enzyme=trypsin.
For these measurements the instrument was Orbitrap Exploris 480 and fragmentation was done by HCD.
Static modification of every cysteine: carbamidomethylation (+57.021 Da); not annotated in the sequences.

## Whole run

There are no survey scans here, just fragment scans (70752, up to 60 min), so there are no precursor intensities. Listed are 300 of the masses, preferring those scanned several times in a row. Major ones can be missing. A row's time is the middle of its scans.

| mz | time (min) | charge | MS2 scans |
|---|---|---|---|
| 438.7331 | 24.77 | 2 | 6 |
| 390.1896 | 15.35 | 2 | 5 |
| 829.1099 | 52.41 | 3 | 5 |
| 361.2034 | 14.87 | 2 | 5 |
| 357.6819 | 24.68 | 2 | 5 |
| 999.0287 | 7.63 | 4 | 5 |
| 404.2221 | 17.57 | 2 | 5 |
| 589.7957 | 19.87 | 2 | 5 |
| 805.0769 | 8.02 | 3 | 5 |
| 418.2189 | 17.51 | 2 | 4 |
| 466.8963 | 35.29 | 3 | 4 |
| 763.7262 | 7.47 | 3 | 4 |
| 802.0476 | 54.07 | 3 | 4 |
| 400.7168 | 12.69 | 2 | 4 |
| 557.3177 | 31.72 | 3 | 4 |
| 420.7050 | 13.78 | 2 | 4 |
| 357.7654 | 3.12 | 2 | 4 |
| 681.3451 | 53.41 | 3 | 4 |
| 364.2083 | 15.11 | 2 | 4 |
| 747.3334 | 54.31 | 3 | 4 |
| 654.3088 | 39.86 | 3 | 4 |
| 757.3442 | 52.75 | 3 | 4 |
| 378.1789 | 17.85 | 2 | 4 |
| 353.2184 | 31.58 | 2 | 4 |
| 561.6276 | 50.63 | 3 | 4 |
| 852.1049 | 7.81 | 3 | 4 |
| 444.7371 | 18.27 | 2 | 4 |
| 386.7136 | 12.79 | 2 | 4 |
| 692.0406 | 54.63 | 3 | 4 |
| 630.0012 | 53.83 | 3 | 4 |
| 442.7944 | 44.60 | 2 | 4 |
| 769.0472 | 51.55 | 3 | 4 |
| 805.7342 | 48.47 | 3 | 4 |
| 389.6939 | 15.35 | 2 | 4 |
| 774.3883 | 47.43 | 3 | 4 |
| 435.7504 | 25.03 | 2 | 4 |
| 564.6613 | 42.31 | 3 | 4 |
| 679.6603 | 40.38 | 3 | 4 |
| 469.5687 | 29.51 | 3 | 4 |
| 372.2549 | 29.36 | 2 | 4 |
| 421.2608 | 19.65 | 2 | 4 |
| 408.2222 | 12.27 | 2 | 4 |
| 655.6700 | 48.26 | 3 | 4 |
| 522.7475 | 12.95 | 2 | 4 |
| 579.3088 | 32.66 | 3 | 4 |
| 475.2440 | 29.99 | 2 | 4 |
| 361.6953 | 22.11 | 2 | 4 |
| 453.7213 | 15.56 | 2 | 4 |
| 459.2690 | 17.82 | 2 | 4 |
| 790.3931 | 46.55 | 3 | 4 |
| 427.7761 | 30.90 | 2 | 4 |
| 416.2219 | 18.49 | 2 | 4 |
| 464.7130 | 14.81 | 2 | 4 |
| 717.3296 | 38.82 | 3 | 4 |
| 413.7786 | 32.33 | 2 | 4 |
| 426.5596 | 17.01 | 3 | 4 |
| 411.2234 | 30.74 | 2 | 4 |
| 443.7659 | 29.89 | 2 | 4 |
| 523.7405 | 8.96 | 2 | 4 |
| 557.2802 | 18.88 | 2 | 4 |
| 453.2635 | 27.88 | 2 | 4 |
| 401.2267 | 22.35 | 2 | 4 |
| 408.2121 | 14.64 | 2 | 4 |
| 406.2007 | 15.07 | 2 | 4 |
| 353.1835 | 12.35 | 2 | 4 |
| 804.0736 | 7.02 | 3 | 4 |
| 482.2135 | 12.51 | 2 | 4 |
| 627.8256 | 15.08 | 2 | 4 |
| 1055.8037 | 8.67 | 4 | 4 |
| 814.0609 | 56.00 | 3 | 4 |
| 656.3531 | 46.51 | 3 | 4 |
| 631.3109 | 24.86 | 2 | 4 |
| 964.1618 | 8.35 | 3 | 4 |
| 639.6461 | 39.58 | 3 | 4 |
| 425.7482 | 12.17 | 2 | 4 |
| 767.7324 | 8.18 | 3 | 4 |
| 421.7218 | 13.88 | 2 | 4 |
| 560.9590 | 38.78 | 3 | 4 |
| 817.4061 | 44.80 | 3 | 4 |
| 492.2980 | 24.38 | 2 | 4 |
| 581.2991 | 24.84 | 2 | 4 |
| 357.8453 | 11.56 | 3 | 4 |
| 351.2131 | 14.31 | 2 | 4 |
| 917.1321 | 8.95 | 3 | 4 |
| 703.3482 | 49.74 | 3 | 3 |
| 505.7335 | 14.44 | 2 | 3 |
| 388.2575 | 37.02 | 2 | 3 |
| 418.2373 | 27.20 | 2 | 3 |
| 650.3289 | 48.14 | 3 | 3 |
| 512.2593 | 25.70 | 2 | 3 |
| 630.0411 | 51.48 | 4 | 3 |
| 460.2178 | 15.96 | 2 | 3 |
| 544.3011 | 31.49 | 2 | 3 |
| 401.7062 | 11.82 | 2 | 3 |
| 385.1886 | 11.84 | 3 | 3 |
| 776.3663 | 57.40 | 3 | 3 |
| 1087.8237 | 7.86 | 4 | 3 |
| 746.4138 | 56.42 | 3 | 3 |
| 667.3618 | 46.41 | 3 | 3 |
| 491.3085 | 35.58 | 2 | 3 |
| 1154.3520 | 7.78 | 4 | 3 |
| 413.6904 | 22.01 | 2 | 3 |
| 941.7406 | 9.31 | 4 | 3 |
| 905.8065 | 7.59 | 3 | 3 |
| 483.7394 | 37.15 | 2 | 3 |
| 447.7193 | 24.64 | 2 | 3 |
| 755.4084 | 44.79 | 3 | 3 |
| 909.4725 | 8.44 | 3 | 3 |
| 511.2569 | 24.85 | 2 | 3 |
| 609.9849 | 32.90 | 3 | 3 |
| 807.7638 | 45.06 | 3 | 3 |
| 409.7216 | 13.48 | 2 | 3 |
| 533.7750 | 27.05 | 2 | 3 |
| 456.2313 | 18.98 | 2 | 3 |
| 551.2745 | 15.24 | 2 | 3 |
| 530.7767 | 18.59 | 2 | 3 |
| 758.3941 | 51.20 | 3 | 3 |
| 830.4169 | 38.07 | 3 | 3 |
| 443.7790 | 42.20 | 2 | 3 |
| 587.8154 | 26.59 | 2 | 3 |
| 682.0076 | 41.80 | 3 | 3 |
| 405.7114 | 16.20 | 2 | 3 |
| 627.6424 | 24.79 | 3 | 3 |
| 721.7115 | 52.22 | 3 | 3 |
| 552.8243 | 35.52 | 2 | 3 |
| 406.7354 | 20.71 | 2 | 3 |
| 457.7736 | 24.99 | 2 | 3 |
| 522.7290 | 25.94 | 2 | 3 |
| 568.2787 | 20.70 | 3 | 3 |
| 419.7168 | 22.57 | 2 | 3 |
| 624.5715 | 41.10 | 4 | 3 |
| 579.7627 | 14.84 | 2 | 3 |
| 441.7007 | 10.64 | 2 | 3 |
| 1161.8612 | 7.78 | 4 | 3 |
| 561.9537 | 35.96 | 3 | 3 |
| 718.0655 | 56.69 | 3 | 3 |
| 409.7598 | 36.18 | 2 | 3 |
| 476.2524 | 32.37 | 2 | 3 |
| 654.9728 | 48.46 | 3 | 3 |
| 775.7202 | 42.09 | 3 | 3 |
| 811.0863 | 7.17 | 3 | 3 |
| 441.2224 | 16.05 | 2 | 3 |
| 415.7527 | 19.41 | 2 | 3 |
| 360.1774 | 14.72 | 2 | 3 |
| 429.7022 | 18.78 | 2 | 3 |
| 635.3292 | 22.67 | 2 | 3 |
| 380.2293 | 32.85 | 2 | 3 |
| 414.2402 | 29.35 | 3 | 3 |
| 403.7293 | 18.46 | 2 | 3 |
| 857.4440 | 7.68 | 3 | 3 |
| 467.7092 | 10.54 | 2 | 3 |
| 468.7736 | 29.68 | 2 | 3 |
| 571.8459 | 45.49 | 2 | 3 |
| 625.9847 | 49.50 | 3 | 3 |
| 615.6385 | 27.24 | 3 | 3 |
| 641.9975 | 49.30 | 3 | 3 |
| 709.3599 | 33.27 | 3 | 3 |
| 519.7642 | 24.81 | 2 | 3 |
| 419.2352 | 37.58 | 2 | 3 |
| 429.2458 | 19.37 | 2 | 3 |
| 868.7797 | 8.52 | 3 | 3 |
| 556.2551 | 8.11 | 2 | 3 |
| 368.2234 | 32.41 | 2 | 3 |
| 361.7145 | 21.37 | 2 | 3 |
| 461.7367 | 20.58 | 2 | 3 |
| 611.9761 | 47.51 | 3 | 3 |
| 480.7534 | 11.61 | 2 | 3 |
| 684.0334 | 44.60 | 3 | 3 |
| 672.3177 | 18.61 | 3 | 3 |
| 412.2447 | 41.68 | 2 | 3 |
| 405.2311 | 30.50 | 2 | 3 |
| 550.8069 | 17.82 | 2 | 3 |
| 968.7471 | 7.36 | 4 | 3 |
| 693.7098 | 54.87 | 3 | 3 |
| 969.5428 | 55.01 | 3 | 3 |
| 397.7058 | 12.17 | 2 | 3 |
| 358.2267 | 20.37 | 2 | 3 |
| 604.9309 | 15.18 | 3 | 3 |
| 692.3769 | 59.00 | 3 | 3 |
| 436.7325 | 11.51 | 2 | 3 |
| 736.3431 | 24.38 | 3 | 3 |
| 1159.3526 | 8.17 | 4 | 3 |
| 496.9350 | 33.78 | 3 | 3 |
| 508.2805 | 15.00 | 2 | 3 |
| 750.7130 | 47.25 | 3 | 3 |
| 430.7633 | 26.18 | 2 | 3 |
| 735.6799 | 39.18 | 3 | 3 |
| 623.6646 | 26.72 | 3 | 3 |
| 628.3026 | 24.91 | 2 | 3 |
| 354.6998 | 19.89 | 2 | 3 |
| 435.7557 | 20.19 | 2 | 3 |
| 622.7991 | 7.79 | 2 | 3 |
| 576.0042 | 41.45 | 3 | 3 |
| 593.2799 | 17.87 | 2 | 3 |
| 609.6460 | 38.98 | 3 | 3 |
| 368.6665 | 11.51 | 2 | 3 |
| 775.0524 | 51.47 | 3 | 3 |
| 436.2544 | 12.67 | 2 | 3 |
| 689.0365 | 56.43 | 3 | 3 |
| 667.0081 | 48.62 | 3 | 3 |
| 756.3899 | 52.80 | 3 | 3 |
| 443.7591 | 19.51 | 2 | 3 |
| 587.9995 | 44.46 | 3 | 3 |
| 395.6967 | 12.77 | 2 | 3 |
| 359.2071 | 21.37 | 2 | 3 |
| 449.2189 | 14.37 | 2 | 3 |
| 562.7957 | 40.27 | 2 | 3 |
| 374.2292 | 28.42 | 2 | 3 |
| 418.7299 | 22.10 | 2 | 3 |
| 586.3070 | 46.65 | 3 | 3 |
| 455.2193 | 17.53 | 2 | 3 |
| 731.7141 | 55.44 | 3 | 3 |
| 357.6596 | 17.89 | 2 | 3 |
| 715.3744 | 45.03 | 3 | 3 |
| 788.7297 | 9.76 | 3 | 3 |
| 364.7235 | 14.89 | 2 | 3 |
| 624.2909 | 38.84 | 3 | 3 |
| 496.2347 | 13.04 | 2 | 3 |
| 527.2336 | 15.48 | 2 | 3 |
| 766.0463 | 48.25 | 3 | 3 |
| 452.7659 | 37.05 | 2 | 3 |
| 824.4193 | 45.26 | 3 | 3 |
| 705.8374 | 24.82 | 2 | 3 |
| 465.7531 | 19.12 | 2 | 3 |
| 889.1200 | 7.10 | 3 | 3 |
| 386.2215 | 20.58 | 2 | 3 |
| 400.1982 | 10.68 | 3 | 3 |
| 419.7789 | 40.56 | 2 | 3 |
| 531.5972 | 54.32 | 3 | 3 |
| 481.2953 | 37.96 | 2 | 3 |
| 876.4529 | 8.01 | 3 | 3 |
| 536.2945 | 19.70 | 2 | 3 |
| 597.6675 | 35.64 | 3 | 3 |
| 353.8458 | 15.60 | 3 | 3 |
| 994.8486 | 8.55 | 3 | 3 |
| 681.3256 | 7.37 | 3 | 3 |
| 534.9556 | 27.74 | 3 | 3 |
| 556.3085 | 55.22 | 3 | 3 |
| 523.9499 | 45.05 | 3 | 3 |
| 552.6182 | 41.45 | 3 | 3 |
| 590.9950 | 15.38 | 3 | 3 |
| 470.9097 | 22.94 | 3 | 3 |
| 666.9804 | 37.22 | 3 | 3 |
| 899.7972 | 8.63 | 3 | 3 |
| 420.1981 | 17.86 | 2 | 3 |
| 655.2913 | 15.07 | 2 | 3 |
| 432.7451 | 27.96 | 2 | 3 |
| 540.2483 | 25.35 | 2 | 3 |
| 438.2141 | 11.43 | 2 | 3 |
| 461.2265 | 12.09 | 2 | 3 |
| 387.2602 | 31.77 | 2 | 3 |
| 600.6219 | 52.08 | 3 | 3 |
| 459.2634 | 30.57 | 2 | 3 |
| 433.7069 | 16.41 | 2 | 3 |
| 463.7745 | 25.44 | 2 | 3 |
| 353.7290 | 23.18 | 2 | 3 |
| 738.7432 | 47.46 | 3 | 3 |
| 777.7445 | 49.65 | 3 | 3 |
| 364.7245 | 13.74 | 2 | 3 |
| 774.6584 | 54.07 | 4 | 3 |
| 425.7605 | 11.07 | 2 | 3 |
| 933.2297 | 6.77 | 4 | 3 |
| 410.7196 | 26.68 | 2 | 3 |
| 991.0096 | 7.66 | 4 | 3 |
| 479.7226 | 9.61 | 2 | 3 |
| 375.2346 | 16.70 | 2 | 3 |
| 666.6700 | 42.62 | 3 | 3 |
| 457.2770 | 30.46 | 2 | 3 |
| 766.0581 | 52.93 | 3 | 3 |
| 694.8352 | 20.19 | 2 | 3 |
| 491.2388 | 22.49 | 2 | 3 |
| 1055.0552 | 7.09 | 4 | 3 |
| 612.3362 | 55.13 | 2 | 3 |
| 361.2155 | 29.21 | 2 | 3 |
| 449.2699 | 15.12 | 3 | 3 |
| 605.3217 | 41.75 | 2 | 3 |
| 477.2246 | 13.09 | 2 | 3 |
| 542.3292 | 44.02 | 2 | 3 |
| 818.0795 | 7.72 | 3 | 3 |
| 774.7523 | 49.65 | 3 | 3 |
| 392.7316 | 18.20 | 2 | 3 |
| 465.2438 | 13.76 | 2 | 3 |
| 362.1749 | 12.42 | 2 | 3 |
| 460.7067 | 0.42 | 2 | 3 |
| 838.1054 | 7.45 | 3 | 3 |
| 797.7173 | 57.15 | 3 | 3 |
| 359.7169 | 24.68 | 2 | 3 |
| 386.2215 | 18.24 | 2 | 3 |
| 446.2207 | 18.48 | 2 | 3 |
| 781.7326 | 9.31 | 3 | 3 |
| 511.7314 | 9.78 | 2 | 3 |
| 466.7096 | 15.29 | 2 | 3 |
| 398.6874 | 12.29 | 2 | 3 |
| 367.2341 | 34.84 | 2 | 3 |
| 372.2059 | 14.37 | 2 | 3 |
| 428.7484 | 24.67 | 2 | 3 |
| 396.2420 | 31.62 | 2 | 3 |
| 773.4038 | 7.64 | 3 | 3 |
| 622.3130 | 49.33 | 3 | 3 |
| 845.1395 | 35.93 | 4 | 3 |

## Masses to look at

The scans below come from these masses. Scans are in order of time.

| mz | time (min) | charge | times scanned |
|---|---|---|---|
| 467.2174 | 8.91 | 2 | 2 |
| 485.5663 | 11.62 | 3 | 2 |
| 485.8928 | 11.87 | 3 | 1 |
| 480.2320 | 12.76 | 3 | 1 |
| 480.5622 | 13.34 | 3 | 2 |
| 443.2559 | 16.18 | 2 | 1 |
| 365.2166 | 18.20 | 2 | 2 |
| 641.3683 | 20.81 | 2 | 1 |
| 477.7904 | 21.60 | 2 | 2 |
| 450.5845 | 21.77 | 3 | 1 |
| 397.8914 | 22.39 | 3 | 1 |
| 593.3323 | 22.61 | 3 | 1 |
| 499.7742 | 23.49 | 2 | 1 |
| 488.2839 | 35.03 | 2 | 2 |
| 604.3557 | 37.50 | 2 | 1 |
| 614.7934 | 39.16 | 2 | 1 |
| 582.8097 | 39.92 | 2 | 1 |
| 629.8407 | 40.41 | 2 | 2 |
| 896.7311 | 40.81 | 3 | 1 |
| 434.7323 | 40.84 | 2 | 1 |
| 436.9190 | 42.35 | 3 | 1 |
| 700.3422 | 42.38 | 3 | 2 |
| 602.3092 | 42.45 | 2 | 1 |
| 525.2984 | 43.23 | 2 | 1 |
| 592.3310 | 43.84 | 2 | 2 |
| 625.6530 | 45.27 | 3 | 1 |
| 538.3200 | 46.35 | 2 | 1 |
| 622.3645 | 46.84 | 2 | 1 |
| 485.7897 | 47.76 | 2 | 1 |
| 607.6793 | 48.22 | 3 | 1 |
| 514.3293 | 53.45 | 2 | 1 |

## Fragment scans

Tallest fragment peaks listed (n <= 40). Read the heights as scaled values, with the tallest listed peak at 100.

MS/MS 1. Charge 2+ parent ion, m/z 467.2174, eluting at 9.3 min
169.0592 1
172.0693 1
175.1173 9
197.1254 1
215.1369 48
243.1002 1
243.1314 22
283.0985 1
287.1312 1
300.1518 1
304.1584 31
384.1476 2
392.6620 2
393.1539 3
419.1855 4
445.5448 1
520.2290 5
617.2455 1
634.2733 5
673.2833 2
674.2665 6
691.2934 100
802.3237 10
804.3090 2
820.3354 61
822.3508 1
Explained peaks:
175.1173: y1 +R
304.1584: y2 +E
419.1855: y3 +D
520.2290: y4 +T
634.2733: y5 +N
691.2934: y6 +G
820.3354: y7 +E
243.1314: b2 +LE
300.1518: b3 +G
287.1312: y2-NH3
617.2455: y5-NH3
673.2833: y6-H2O
674.2665: y6-NH3
802.3237: y7-H2O
215.1369: a2
172.0693: internal GN
Candidate: LEGNTDER (confidence 70%); or IEGNTDER (confidence 25%)
Mass alone cannot separate the I and L versions.

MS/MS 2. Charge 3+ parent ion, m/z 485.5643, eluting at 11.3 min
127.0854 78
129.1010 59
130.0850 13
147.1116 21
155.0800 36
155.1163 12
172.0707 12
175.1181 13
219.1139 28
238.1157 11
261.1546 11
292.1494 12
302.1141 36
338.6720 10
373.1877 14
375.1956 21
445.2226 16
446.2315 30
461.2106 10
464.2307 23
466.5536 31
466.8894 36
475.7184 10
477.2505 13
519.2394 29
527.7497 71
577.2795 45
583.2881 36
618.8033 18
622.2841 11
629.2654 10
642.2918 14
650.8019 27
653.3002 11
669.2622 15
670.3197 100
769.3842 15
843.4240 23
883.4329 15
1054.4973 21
Explained peaks:
147.1116: y1 +K
261.1546: y2 +N
375.1956: y3 +N
446.2315: y4 +A
583.2881: y5 +H
292.1494: y5^2+
670.3197: y6 +S
769.3842: y7 +V
883.4329: y8 +N
1054.4973: y10 +GN
527.7497: y10^2+
577.2795: y11^2+ +V
650.8019: y12^2+ +M[+15.9949]
466.5536: y13^3+ +P
155.0800: b2 +GP
302.1141: b3 +M[+15.9949]
129.1010: y1-H2O
130.0850: y1-NH3
653.3002: y6-NH3
519.2394: y10-NH3^2+
618.8033: y12-CH4SO^2+
642.2918: y12-NH3^2+
238.1157: b3-CH4SO
622.2841: b7-CH4SO
669.2622: b7-NH3
127.0854: a2
464.2307: p-CH4SO^3+
172.0707: internal GN
629.2654: internal PM[+15.9949]VGNN
466.8894: y13^3+ isotope
Candidate: GPM[+15.9949]VGNNVSHANNK (confidence 99%)

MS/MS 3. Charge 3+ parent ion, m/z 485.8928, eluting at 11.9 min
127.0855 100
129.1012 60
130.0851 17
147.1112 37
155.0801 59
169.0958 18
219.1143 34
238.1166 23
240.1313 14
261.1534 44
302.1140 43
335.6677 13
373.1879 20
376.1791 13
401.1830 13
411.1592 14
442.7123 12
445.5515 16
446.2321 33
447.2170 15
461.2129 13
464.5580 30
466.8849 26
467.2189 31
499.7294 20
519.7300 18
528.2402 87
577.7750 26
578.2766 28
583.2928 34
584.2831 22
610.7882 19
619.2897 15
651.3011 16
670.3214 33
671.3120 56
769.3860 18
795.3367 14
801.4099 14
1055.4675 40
Against scan 2, the neutral mass is about 0.99 Da heavier. The peaks in common include scan 2's b2, b3, y1, y2, y4, y5, y6 and y7. Shifted by that mass, divided by the ion's charge: that scan's y10 to 1055.4675, y10^2+ to 528.2402, y11^2+ to 577.7750, y12^2+ to 651.3011, y13^3+ to 466.8849.
Explained peaks:
147.1112: y1 +K
261.1534: y2 +N
446.2321: y4 +AN
583.2928: y5 +H
670.3214: y6 +S
335.6677: y6^2+
769.3860: y7 +V
442.7123: y8^2+ +N[+0.9840]
499.7294: y9^2+ +N
1055.4675: y10 +G
528.2402: y10^2+
577.7750: y11^2+ +V
651.3011: y12^2+ +M[+15.9949]
466.8849: y13^3+ +P
155.0801: b2 +GP
302.1140: b3 +M[+15.9949]
401.1830: b4 +V
129.1012: y1-H2O
130.0851: y1-NH3
519.7300: y10-NH3^2+
619.2897: y12-CH4SO^2+
238.1166: b3-CH4SO
127.0855: a2
373.1879: a4
464.5580: p-CH4SO^3+
467.2189: y13^3+ isotope
578.2766: y11^2+ isotope
Candidate: GPM[+15.9949]VGNN[+0.9840]VSHANNK (confidence 65%); or GPM[+15.9949]VGN[+0.9840]NVSHANNK (confidence 20%); or GPM[+15.9949]VGNNVSHAN[+0.9840]NK (confidence 15%)
Positional isomers that this scan does not fully resolve.

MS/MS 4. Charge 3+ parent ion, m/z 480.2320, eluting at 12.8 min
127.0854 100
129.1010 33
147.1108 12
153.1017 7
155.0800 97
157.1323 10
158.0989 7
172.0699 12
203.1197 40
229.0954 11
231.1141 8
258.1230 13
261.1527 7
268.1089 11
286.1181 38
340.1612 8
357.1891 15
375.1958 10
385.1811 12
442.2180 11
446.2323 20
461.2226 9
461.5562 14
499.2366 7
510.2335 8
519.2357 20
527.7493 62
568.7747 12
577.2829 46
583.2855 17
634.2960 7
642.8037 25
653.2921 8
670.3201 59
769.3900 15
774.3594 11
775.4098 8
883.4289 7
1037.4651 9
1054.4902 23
Relative to scan 2, this peptide measures about 16.00 Da lighter. The peaks in common include scan 2's y4, y5, y6, y7, y8, y10, y10^2+ and y11^2+. Moved by the same mass, divided by the ion's charge: scan 2's b3 to 286.1181, y12^2+ to 642.8037, y13^3+ to 461.2226.
Explained peaks:
147.1108: y1 +K
261.1527: y2 +N
375.1958: y3 +N
446.2323: y4 +A
583.2855: y5 +H
670.3201: y6 +S
769.3900: y7 +V
883.4289: y8 +N
442.2180: y8^2+
499.2366: y9^2+ +N
1054.4902: y10 +G
527.7493: y10^2+
577.2829: y11^2+ +V
642.8037: y12^2+ +M
461.2226: y13^3+ +P
155.0800: b2 +GP
286.1181: b3 +M
385.1811: b4 +V
129.1010: y1-H2O
653.2921: y6-NH3
1037.4651: y10-NH3
519.2357: y10-NH3^2+
568.7747: y11-NH3^2+
634.2960: y12-NH3^2+
268.1089: b3-H2O
127.0854: a2
258.1230: a3
357.1891: a4
172.0699: internal GN
203.1197: internal MV-CO
231.1141: internal MV
461.5562: y13^3+ isotope
Candidate: GPMVGNNVSHANNK (confidence 99%)

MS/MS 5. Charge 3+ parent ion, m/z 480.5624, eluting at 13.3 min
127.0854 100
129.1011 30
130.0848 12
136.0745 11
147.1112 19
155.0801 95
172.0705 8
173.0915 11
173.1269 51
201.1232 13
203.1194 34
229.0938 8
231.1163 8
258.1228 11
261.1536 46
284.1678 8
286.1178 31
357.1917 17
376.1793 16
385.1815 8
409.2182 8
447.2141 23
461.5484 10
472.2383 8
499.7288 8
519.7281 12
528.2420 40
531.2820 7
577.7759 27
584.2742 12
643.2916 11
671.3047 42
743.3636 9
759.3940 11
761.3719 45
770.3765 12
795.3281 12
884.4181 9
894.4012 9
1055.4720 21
Compared with scan 4, this peptide measures about 0.99 Da heavier. The peaks in common include scan 4's b2, b3, b4, y1 and y2. Shifted by that mass: that scan's y3 to 376.1793, y4 to 447.2141, y5 to 584.2742, y6 to 671.3047, y7 to 770.3765.
Explained peaks:
147.1112: y1 +K
261.1536: y2 +N
376.1793: y3 +N[+0.9840]
447.2141: y4 +A
584.2742: y5 +H
671.3047: y6 +S
770.3765: y7 +V
884.4181: y8 +N
499.7288: y9^2+ +N
1055.4720: y10 +G
528.2420: y10^2+
577.7759: y11^2+ +V
643.2916: y12^2+ +M
461.5484: y13^3+ +P
155.0801: b2 +GP
286.1178: b3 +M
385.1815: b4 +V
129.1011: y1-H2O
130.0848: y1-NH3
519.7281: y10-NH3^2+
127.0854: a2
258.1228: a3
357.1917: a4
172.0705: internal GN
203.1194: internal MV-CO
231.1163: internal MV
Candidate: GPMVGNNVSHAN[+0.9840]NK (confidence 95%)

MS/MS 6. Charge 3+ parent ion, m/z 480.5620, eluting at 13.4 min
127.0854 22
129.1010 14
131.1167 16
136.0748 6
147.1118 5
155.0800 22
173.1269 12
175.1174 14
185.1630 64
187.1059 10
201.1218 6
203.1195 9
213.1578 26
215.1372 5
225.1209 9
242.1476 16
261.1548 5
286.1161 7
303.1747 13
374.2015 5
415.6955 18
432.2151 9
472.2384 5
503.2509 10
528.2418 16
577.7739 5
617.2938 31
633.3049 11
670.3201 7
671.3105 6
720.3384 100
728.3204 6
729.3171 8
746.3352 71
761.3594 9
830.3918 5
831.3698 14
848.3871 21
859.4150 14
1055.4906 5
Explained peaks:
147.1118: y1 +K
261.1548: y2 +N
670.3201: y6
1055.4906: y10
528.2418: y10^2+
577.7739: y11^2+ +V
155.0800: b2 +GP
286.1161: b3 +M
129.1010: y1-H2O
127.0854: a2
Candidate: GPMVGN[+0.9840]NVSHANNK (confidence 40%); or GPMVGNN[+0.9840]VSHANNK (confidence 35%); or GPMVGNNVSHAN[+0.9840]NK (confidence 10%); or none of these (confidence 15%)
Positional isomers that this scan does not fully resolve.

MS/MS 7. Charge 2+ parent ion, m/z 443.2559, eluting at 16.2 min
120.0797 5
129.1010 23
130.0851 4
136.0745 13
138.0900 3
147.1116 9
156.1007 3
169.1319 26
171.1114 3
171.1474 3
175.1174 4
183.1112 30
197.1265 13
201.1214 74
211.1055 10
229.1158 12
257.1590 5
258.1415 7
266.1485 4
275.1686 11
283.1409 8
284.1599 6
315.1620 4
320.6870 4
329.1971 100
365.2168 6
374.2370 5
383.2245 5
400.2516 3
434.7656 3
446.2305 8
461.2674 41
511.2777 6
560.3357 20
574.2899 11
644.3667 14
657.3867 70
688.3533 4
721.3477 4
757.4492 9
Explained peaks:
147.1116: y1 +K
275.1686: y2 +Q
374.2370: y3 +V
461.2674: y4 +S
560.3357: y5 +V
657.3867: y6 +P
329.1971: y6^2+
229.1158: b2 +EV
129.1010: y1-H2O
130.0851: y1-NH3
257.1590: y2-H2O
258.1415: y2-NH3
320.6870: y6-NH3^2+
211.1055: b2-H2O
201.1214: a2
169.1319: internal VP-CO
197.1265: internal VP
266.1485: internal PVS-H2O
284.1599: internal PVS
315.1620: internal SVQ
383.2245: internal VPVS
Candidate: EVPVSVQK (confidence 99%)

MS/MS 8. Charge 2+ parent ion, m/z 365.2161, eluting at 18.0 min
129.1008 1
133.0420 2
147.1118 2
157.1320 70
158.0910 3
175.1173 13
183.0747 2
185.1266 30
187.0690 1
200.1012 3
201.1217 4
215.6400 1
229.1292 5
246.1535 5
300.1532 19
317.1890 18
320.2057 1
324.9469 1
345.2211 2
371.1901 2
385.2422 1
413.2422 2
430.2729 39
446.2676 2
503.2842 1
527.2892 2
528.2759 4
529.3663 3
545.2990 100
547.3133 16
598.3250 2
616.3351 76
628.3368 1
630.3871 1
Explained peaks:
175.1173: y1 +R
246.1535: y2 +A
317.1890: y3 +A
430.2729: y4 +L
215.6400: y4^2+
545.2990: y5 +D
616.3351: y6 +A
185.1266: b2 +LA
300.1532: b3 +D
158.0910: y1-NH3
229.1292: y2-NH3
527.2892: y5-H2O
528.2759: y5-NH3
598.3250: y6-H2O
157.1320: a2
187.0690: internal AD
371.1901: internal ADLA
Candidate: LADLAAR (confidence 95%)

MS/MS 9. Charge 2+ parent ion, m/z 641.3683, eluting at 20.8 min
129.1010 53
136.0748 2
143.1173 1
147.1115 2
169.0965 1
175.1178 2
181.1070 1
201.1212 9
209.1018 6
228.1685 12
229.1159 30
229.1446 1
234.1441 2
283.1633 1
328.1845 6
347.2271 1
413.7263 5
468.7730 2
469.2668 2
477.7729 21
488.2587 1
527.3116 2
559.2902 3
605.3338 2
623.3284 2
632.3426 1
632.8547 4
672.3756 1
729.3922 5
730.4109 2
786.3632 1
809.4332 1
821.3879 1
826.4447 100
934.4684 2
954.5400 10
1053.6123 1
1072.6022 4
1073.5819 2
Explained peaks:
175.1178: y1 +R
488.2587: y4 +ANQ
559.2902: y5 +A
672.3756: y6 +L
729.3922: y7 +G
826.4447: y8 +P
413.7263: y8^2+
954.5400: y9 +K
477.7729: y9^2+
1053.6123: y10 +V
527.3116: y10^2+
229.1159: b2 +DL
328.1845: b3 +V
469.2668: y9-NH3^2+
201.1212: a2
632.8547: p-NH3^2+
228.1685: internal VK
Candidate: DLVKPGLAANQR (confidence 99%)

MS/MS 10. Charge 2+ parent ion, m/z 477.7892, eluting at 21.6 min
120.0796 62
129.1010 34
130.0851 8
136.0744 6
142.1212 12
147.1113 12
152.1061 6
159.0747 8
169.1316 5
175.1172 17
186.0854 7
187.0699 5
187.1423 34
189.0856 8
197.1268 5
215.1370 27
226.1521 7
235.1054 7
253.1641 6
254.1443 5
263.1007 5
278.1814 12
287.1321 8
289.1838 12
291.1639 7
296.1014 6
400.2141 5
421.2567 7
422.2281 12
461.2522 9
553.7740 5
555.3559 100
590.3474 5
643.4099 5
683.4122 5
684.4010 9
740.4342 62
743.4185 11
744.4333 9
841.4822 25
Explained peaks:
175.1172: y1 +R
555.3559: y5
278.1814: y5^2+
683.4122: y6 +Q
740.4342: y7 +G
841.4822: y8 +T
215.1370: b2 +LT
400.2141: b4 +GQ
197.1268: b2-H2O
254.1443: b3-H2O
187.1423: a2
159.0747: internal TG
186.0854: internal GQ
287.1321: internal TGQ
Candidate: LTGQPALVR (confidence 99%)

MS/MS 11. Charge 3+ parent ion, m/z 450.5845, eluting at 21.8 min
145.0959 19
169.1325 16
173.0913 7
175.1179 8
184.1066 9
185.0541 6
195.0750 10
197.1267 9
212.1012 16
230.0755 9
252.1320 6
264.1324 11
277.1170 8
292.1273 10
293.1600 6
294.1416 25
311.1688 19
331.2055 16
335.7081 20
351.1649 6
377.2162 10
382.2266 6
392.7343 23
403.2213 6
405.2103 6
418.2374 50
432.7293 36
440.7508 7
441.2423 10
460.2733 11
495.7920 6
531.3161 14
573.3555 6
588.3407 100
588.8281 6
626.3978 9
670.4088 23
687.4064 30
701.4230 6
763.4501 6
Explained peaks:
175.1179: y1 +R
626.3978: y6
763.4501: y7 +H
382.2266: y7^2+
460.2733: y9^2+ +GV
495.7920: y10^2+ +A
531.3161: y11^2+ +A
588.8281: y12^2+ +D
173.0913: b2 +TA
145.0959: a2
Candidate: TADAAGVHAVIAPR isolated at M+1 (confidence 90%)

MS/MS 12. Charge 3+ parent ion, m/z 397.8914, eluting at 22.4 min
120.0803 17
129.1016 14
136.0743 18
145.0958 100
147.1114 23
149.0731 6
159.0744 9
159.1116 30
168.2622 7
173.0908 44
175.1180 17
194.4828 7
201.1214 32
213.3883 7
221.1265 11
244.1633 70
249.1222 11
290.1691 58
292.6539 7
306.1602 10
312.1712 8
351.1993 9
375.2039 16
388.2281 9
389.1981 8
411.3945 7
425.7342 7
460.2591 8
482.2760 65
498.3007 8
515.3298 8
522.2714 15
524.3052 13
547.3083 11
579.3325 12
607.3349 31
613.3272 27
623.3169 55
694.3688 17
Explained peaks:
175.1180: y1 +R
482.2760: y4 +GLH
579.3325: y5 +P
290.1691: y5^2+
425.7342: y7^2+ +RD
498.3007: b4
613.3272: b5 +D
201.1214: a2
Candidate: DLLRDPGLHR (confidence 99%)

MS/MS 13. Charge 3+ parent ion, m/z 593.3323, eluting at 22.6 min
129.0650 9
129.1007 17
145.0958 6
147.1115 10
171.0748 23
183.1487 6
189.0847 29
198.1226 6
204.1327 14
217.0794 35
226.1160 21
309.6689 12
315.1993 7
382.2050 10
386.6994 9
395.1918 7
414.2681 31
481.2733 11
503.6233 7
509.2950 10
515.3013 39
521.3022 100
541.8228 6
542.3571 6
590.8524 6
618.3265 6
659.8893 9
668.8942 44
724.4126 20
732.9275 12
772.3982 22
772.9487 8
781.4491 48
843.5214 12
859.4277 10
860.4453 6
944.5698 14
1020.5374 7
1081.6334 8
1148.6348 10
Explained peaks:
147.1115: y1 +K
204.1327: y2 +G
414.2681: y4 +PI
542.3571: y5 +K
843.5214: y8 +STL
944.5698: y9 +T
1081.6334: y10 +H
590.8524: y11^2+ +V
668.8942: y13^2+ +GV
732.9275: y14^2+ +Q
781.4491: y15^2+ +P
521.3022: y15^3+
217.0794: b2 +TD
129.1007: y1-H2O
659.8893: y13-H2O^2+
724.4126: y14-NH3^2+
189.0847: a2
198.1226: internal PQ-CO
226.1160: internal PQ
382.2050: internal PQGV
481.2733: internal PQGVV
618.3265: internal PQGVVH
Candidate: TDPQGVVHTSTLKPIGK (confidence 99%)

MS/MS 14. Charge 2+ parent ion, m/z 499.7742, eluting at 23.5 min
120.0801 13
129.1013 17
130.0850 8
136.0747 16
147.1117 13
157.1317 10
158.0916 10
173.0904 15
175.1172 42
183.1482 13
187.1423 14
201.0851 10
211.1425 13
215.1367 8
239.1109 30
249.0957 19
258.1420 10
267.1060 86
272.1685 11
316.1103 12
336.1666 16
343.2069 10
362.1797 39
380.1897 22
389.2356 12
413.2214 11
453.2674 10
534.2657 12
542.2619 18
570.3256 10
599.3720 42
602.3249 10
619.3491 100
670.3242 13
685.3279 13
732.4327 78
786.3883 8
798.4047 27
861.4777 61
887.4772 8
Explained peaks:
175.1172: y1 +R
619.3491: y5
732.4327: y6 +I
861.4777: y7 +E
267.1060: b2 +HE
380.1897: b3 +I
158.0916: y1-NH3
602.3249: y5-NH3
249.0957: b2-H2O
362.1797: b3-H2O
239.1109: a2
183.1482: internal IP-CO
211.1425: internal IP
136.0747: imm Y
Candidate: HEIPALYR (confidence 95%)

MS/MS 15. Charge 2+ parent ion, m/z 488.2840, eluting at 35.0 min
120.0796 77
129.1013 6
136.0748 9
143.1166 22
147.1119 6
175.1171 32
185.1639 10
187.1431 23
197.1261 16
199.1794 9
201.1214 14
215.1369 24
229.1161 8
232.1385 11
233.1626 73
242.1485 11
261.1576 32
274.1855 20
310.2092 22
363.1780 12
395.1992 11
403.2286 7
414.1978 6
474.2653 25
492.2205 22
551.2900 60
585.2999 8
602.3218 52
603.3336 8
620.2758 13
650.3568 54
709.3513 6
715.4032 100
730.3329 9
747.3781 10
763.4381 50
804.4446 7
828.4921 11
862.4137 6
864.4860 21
Explained peaks:
175.1171: y1 +R
274.1855: y2 +V
403.2286: y3 +E
474.2653: y4 +A
602.3218: y5 +Q
715.4032: y6 +L
828.4921: y7 +L
261.1576: b2 +FL
585.2999: y5-NH3
233.1626: a2
201.1214: internal EV-CO
229.1161: internal EV
242.1485: internal LQ
120.0796: imm F
Candidate: FLLQAEVR (confidence 99%)

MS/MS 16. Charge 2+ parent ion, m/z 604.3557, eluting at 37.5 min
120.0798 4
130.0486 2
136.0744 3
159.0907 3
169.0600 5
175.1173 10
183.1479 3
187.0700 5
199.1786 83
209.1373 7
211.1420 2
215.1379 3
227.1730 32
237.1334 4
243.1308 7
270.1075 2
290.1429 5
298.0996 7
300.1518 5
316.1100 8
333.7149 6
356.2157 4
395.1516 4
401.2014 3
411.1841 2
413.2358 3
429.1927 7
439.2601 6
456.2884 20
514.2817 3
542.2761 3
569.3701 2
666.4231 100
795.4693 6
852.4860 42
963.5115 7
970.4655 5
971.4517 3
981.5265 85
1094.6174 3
Explained peaks:
175.1173: y1 +R
456.2884: y4 +PAL
569.3701: y5 +L
666.4231: y6 +P
333.7149: y6^2+
795.4693: y7 +E
852.4860: y8 +G
981.5265: y9 +E
1094.6174: y10 +I
227.1730: b2 +LI
356.2157: b3 +E
413.2358: b4 +G
542.2761: b5 +E
439.2601: y4-NH3
963.5115: y9-H2O
199.1786: a2
514.2817: a5
169.0600: internal EG-H2O
183.1479: internal PL-CO
187.0700: internal EG
211.1420: internal PL
215.1379: internal IE-CO
243.1308: internal IE
298.0996: internal EGE-H2O
300.1518: internal IEG
316.1100: internal EGE
429.1927: internal IEGE
Candidate: LIEGEPLPALR (confidence 99%)

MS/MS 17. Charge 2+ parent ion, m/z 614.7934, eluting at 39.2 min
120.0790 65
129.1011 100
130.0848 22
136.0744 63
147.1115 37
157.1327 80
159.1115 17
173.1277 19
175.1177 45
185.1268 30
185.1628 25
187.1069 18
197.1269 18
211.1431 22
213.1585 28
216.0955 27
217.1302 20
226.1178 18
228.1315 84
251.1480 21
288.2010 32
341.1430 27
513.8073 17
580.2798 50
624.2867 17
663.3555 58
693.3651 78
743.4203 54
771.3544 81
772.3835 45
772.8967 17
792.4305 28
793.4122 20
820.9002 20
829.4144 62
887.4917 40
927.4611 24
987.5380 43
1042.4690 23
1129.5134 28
Explained peaks:
175.1177: y1 +R
624.2867: y5
771.3544: y6 +F
1042.4690: y9 +DGV
1129.5134: y10 +S
187.1069: b2 +VS
341.1430: b4-H2O
159.1115: a2
120.0790: imm F
Candidate: VSDGVFFMNGR (confidence 99%)

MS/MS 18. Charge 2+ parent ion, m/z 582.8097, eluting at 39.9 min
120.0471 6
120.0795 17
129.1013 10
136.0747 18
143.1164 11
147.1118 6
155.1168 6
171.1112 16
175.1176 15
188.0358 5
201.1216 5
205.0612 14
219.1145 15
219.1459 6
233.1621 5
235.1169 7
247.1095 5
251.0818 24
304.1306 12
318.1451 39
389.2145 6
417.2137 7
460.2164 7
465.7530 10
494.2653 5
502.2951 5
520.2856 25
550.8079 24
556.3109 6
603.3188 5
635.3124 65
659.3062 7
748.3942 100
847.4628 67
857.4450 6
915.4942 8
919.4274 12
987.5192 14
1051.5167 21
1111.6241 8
Explained peaks:
175.1176: y1 +R
520.2856: y4 +MTL
635.3124: y5 +D
748.3942: y6 +L
847.4628: y7 +V
1051.5167: y9 +GM[+15.9949]
171.1112: b2 +LG
318.1451: b3 +M[+15.9949]
417.2137: b4 +V
987.5192: y9-CH4SO
143.1164: a2
550.8079: p-CH4SO^2+
205.0612: internal GM[+15.9949]
219.1145: internal M[+15.9949]V-CO
247.1095: internal M[+15.9949]V
304.1306: internal GM[+15.9949]V
Candidate: LGM[+15.9949]VLDMTLR (confidence 99%)

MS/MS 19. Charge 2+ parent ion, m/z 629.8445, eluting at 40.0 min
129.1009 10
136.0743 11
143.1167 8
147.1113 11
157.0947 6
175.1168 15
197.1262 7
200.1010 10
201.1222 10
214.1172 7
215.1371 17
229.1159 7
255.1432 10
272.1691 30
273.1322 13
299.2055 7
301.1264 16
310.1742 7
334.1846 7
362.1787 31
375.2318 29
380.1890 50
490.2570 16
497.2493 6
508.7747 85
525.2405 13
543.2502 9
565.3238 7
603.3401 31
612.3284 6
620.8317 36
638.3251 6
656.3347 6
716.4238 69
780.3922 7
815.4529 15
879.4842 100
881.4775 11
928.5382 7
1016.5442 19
Explained peaks:
147.1113: y1 +K
815.4529: y8
928.5382: y9 +I
200.1010: b3 +AAG
129.1009: y1-H2O
620.8317: p-H2O^2+
Candidate: AAGMINALEIAGK (confidence 65%); or none of these (confidence 35%)

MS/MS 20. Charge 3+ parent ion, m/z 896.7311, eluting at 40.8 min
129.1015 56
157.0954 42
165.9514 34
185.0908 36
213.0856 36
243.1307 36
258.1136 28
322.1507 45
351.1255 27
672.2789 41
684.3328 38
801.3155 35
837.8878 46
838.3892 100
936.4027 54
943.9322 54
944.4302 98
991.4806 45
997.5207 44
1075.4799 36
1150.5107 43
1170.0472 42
Explained peaks: -
Candidate: not identified

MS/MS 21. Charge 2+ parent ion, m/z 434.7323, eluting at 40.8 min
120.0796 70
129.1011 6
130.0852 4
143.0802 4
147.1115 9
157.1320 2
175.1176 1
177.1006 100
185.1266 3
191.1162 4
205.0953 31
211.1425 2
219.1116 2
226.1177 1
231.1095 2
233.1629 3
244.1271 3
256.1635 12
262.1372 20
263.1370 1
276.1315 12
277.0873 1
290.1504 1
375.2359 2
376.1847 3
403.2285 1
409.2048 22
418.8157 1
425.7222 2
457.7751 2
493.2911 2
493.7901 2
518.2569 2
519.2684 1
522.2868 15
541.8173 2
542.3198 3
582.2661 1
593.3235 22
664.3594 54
Explained peaks:
147.1115: y1 +K
262.1372: y2 +D
409.2048: y3 +F
522.2868: y4 +L
593.3235: y5 +A
664.3594: y6 +A
205.0953: b2 +GF
276.1315: b3 +A
129.1011: y1-H2O
130.0852: y1-NH3
244.1271: y2-H2O
177.1006: a2
425.7222: p-H2O^2+
143.0802: internal AA
157.1320: internal AL-CO
185.1266: internal AL
191.1162: internal FA-CO
219.1116: internal FA
256.1635: internal AAL
376.1847: internal LFD
403.2285: internal FAAL
120.0796: imm F
Candidate: GFAALFDK (confidence 99%)

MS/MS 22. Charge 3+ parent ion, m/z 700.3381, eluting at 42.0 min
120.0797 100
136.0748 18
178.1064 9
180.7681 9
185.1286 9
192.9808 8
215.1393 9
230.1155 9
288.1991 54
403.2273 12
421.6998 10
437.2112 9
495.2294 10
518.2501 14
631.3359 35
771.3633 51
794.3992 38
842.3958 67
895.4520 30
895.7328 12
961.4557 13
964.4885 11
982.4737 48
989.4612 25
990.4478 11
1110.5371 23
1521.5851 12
Explained peaks:
288.1991: y2 +LR
403.2273: y3 +D
518.2501: y4 +D
631.3359: y5 +I
794.3992: y6 +Y
895.4520: y7 +T
982.4737: y8 +S
1110.5371: y9 +Q
771.3633: b7
842.3958: b8 +A
421.6998: b8^2+
989.4612: b9 +F
495.2294: b9^2+
120.0797: imm F
136.0748: imm Y
Candidate: ERAD[+14.0157]LGDAFQSTYIDDLR (confidence 30%); or ERADLGD[+14.0157]AFQSTYIDDLR (confidence 30%); or E[+14.0157]RADLGDAFQSTYIDDLR (confidence 15%); or ER[+14.0157]ADLGDAFQSTYIDDLR (confidence 15%)
Positional isomers that this scan does not fully resolve.

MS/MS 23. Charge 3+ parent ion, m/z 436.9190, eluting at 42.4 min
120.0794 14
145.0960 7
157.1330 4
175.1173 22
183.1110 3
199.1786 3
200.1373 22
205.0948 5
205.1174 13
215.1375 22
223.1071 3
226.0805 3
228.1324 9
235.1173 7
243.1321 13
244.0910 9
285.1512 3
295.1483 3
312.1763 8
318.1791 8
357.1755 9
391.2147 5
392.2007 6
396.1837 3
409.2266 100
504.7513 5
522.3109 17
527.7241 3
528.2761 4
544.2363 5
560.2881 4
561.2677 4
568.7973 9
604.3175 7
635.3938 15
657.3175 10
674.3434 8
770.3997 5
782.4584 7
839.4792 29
Explained peaks:
175.1173: y1 +R
312.1763: y2 +H
409.2266: y3 +P
205.1174: y3^2+
522.3109: y4 +I
635.3938: y5 +L
782.4584: y6 +F
839.4792: y7 +G
243.1321: b2 +LE
357.1755: b3 +N
674.3434: b6 +IGF
295.1483: y2-NH3
391.2147: y3-H2O
392.2007: y3-NH3
657.3175: b6-NH3
770.3997: b7-NH3
215.1375: a2
200.1373: internal NI-CO
205.0948: internal GF
226.0805: internal EN-H2O
228.1324: internal NI
235.1173: internal PH
244.0910: internal EN
285.1512: internal NIG
318.1791: internal IGF
120.0794: imm F
Candidate: LENIGFLIPHR (confidence 99%)

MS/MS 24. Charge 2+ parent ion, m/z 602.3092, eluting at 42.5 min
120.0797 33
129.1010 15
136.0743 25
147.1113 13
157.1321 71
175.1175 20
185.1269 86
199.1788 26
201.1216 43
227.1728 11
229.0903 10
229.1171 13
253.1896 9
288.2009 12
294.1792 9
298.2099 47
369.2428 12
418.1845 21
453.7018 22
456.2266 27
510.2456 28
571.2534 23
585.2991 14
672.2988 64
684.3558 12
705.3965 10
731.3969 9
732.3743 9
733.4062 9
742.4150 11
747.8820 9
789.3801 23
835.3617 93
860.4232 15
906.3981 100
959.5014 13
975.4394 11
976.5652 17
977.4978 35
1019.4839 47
Explained peaks:
175.1175: y1 +R
456.2266: y4 +SHG
571.2534: y5 +D
672.2988: y6 +T
835.3617: y7 +Y
418.1845: y7^2+
906.3981: y8 +A
453.7018: y8^2+
1019.4839: y9 +L
510.2456: y9^2+
185.1269: b2 +AL
298.2099: b3 +L
369.2428: b4 +A
157.1321: a2
199.1788: internal LL-CO
227.1728: internal LL
136.0743: imm Y
Candidate: ALLAYTDSHGR (confidence 99%)

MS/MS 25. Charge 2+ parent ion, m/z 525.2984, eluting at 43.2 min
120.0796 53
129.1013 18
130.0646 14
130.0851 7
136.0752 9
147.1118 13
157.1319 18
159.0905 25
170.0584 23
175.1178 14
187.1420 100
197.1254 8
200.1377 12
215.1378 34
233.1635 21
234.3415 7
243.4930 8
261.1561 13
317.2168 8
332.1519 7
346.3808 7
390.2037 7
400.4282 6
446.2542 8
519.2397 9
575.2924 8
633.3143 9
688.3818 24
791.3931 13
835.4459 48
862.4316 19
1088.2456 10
Explained peaks:
147.1118: y1 +K
317.2168: y3 +IG
446.2542: y4 +E
575.2924: y5 +E
688.3818: y6 +L
835.4459: y7 +F
215.1378: b2 +TL
129.1013: y1-H2O
130.0851: y1-NH3
197.1254: b2-H2O
187.1420: a2
233.1635: internal LF-CO
261.1561: internal LF
519.2397: internal FLEE
120.0796: imm F
Candidate: TLFLEEIGK (confidence 98%)

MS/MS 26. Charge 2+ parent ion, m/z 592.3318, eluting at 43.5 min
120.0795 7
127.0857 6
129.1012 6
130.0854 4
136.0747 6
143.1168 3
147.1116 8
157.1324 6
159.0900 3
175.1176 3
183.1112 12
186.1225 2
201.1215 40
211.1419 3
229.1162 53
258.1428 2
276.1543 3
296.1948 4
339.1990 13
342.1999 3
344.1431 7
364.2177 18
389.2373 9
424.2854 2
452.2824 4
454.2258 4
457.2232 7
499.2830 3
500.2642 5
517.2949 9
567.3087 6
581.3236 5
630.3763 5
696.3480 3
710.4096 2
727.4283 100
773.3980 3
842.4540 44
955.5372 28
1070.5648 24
Explained peaks:
147.1116: y1 +K
276.1543: y2 +E
389.2373: y3 +L
517.2949: y4 +Q
630.3763: y5 +L
727.4283: y6 +P
364.2177: y6^2+
842.4540: y7 +D
955.5372: y8 +I
1070.5648: y9 +D
229.1162: b2 +LD
342.1999: b3 +I
457.2232: b4 +D
129.1012: y1-H2O
130.0854: y1-NH3
258.1428: y2-H2O
499.2830: y4-H2O
500.2642: y4-NH3
201.1215: a2
211.1419: internal PL
339.1990: internal PLQ
344.1431: internal DID
452.2824: internal PLQL
454.2258: internal DPLQ
581.3236: internal PLQLE
Candidate: LDIDPLQLEK (confidence 99%)

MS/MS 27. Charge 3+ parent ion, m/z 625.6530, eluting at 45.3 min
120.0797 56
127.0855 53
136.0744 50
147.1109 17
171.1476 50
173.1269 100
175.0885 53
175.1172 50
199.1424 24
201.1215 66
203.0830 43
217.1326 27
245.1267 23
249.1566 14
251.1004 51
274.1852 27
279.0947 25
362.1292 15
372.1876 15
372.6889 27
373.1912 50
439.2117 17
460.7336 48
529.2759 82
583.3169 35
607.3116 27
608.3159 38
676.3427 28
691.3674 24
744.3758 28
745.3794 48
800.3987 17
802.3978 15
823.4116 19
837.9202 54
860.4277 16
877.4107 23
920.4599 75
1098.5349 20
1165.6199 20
Explained peaks:
147.1109: y1 +K
1165.6199: y10
583.3169: y10^2+
203.0830: b2 +AM
175.0885: a2
136.0744: imm Y
Candidate: AMLYDNPQAMHLLLDK isolated at M+2 (confidence 15%); or DYTIALVTHNMQQAIR isolated at M+1 (confidence 10%); or none of these (confidence 75%)
More than one peptide fits the precursor and some of the fragments.

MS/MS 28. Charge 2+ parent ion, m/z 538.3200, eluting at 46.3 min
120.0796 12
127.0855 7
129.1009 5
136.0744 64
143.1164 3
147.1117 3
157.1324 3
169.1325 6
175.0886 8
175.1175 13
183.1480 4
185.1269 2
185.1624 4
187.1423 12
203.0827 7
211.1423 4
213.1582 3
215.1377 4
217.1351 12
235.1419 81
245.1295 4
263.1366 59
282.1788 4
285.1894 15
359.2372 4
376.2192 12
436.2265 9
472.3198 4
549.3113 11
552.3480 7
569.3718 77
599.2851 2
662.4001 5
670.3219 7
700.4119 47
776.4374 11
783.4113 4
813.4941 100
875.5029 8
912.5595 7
Explained peaks:
175.1175: y1 +R
359.2372: y3 +AL
472.3198: y4 +L
569.3718: y5 +P
285.1894: y5^2+
700.4119: y6 +M
813.4941: y7 +I
912.5595: y8 +V
263.1366: b2 +YV
376.2192: b3 +I
552.3480: y5-NH3
245.1295: b2-H2O
235.1419: a2
157.1324: internal LA-CO
183.1480: internal PL-CO
185.1269: internal LA
185.1624: internal VI-CO
211.1423: internal PL
213.1582: internal VI
282.1788: internal PLA
136.0744: imm Y
Candidate: YVIMPLALR (confidence 99%)
Further peaks fit a co-eluting peptide: AMVNLIFGGR (2+), giving b2 203.0827, y4 436.2265, y5 549.3113, y7 776.4374, y8 875.5029

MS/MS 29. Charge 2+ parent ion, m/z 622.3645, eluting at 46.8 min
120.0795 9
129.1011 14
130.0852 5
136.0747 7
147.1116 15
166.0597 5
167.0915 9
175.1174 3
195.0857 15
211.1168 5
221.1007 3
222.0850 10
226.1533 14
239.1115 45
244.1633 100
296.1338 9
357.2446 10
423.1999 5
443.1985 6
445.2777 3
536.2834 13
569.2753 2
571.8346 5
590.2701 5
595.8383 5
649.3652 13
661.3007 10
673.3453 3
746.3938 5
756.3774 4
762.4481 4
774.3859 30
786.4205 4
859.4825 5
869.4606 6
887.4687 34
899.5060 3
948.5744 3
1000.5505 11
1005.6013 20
Explained peaks:
147.1116: y1 +K
244.1633: y2 +P
357.2446: y3 +I
948.5744: y8
1005.6013: y9 +G
571.8346: y10^2+ +H
239.1115: b2 +TH
296.1338: b3 +G
443.1985: b4 +F
590.2701: b5 +F
661.3007: b6 +A
774.3859: b7 +L
887.4687: b8 +I
1000.5505: b9 +I
129.1011: y1-H2O
130.0852: y1-NH3
226.1533: y2-H2O
221.1007: b2-H2O
756.3774: b7-H2O
869.4606: b8-H2O
211.1168: a2
746.3938: a7
167.0915: internal HG-CO
195.0857: internal HG
423.1999: internal GFFA
445.2777: internal FALI
120.0795: imm F
Candidate: THGFFALIIPK (confidence 99%)

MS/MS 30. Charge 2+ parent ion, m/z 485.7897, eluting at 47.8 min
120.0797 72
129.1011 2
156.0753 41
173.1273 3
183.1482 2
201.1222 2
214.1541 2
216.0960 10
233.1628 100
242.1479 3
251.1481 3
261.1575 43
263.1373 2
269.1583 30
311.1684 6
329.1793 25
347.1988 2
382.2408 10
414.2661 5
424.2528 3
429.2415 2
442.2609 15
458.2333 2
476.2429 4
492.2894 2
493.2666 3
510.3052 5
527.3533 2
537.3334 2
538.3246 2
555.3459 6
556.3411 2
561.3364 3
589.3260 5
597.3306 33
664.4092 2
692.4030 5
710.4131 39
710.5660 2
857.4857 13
Explained peaks:
156.0753: y1 +H
269.1583: y2 +L
382.2408: y3 +I
597.3306: y5 +SQ
710.4131: y6 +L
857.4857: y7 +F
429.2415: y7^2+
261.1575: b2 +LF
589.3260: b5 +LSQ
251.1481: y2-H2O
492.2894: y4-H2O
692.4030: y6-H2O
347.1988: y6-NH3^2+
233.1628: a2
561.3364: a5
173.1273: internal LS-CO
201.1222: internal LS
214.1541: internal QI-CO
216.0960: internal SQ
242.1479: internal QI
311.1684: internal LSQ-H2O
329.1793: internal LSQ
442.2609: internal LSQI
476.2429: internal FLSQ
120.0797: imm F
Candidate: LFLSQILH (confidence 99%)

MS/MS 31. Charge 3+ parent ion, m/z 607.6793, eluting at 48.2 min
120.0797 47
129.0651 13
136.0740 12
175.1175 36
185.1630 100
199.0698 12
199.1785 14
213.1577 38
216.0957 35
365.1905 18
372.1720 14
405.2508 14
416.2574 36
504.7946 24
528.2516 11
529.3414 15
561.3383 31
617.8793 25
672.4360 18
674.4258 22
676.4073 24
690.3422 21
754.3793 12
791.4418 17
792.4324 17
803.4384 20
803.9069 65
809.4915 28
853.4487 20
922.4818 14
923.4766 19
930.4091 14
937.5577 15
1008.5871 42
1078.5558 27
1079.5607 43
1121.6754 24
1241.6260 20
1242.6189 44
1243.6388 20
Explained peaks:
175.1175: y1 +R
672.4360: y6
809.4915: y7 +H
405.2508: y7^2+
937.5577: y8 +Q
1008.5871: y9 +A
504.7946: y9^2+
1121.6754: y10 +I
561.3383: y10^2+
617.8793: y11^2+ +I
674.4258: y12^2+ +L
216.0957: b2 +TN
199.0698: b2-NH3
372.1720: internal EEL
Candidate: TNEELIIAQHTLALVR (confidence 99%)

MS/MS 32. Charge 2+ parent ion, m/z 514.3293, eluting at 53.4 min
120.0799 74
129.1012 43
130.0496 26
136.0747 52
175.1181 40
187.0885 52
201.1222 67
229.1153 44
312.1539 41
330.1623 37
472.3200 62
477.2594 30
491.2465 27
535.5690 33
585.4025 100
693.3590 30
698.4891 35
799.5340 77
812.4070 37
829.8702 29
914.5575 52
Explained peaks:
175.1181: y1 +R
472.3200: y4 +ALL
585.4025: y5 +L
698.4891: y6 +L
799.5340: y7 +T
914.5575: y8 +D
229.1153: b2 +ID
330.1623: b3 +T
312.1539: b3-H2O
201.1222: a2
Candidate: IDTLLALLR (confidence 99%)

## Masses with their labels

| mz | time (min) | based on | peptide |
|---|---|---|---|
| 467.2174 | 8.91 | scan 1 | LEGNTDER (I or L uncertain) |
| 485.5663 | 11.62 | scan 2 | GPM[+15.9949]VGNNVSHANNK |
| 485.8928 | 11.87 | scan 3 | GPM[+15.9949]VGNN[+0.9840]VSHANNK (site uncertain) |
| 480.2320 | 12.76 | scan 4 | GPMVGNNVSHANNK |
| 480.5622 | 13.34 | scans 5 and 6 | GPMVGNNVSHAN[+0.9840]NK |
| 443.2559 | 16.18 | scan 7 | EVPVSVQK |
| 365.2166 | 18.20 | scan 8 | LADLAAR |
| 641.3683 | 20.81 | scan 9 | DLVKPGLAANQR |
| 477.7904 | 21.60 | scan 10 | LTGQPALVR |
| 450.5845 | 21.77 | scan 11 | TADAAGVHAVIAPR isolated at M+1 |
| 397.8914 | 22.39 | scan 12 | DLLRDPGLHR |
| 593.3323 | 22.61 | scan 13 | TDPQGVVHTSTLKPIGK |
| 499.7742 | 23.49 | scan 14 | HEIPALYR |
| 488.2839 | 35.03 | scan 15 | FLLQAEVR |
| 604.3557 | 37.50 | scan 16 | LIEGEPLPALR |
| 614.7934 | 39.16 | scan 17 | VSDGVFFMNGR |
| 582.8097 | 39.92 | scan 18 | LGM[+15.9949]VLDMTLR |
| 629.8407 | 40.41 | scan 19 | AAGMINALEIAGK (uncertain) |
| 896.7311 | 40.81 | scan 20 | no label |
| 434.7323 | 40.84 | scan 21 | GFAALFDK |
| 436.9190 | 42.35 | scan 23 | LENIGFLIPHR |
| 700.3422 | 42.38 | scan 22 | ERAD[+14.0157]LGDAFQSTYIDDLR (site uncertain) |
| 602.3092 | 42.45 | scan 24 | ALLAYTDSHGR |
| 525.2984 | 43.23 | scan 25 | TLFLEEIGK |
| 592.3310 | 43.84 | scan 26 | LDIDPLQLEK |
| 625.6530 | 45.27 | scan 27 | AMLYDNPQAMHLLLDK isolated at M+2 (only a guess) |
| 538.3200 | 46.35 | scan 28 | YVIMPLALR |
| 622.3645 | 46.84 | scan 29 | THGFFALIIPK |
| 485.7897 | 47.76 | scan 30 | LFLSQILH |
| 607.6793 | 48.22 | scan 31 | TNEELIIAQHTLALVR |
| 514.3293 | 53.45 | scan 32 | IDTLLALLR |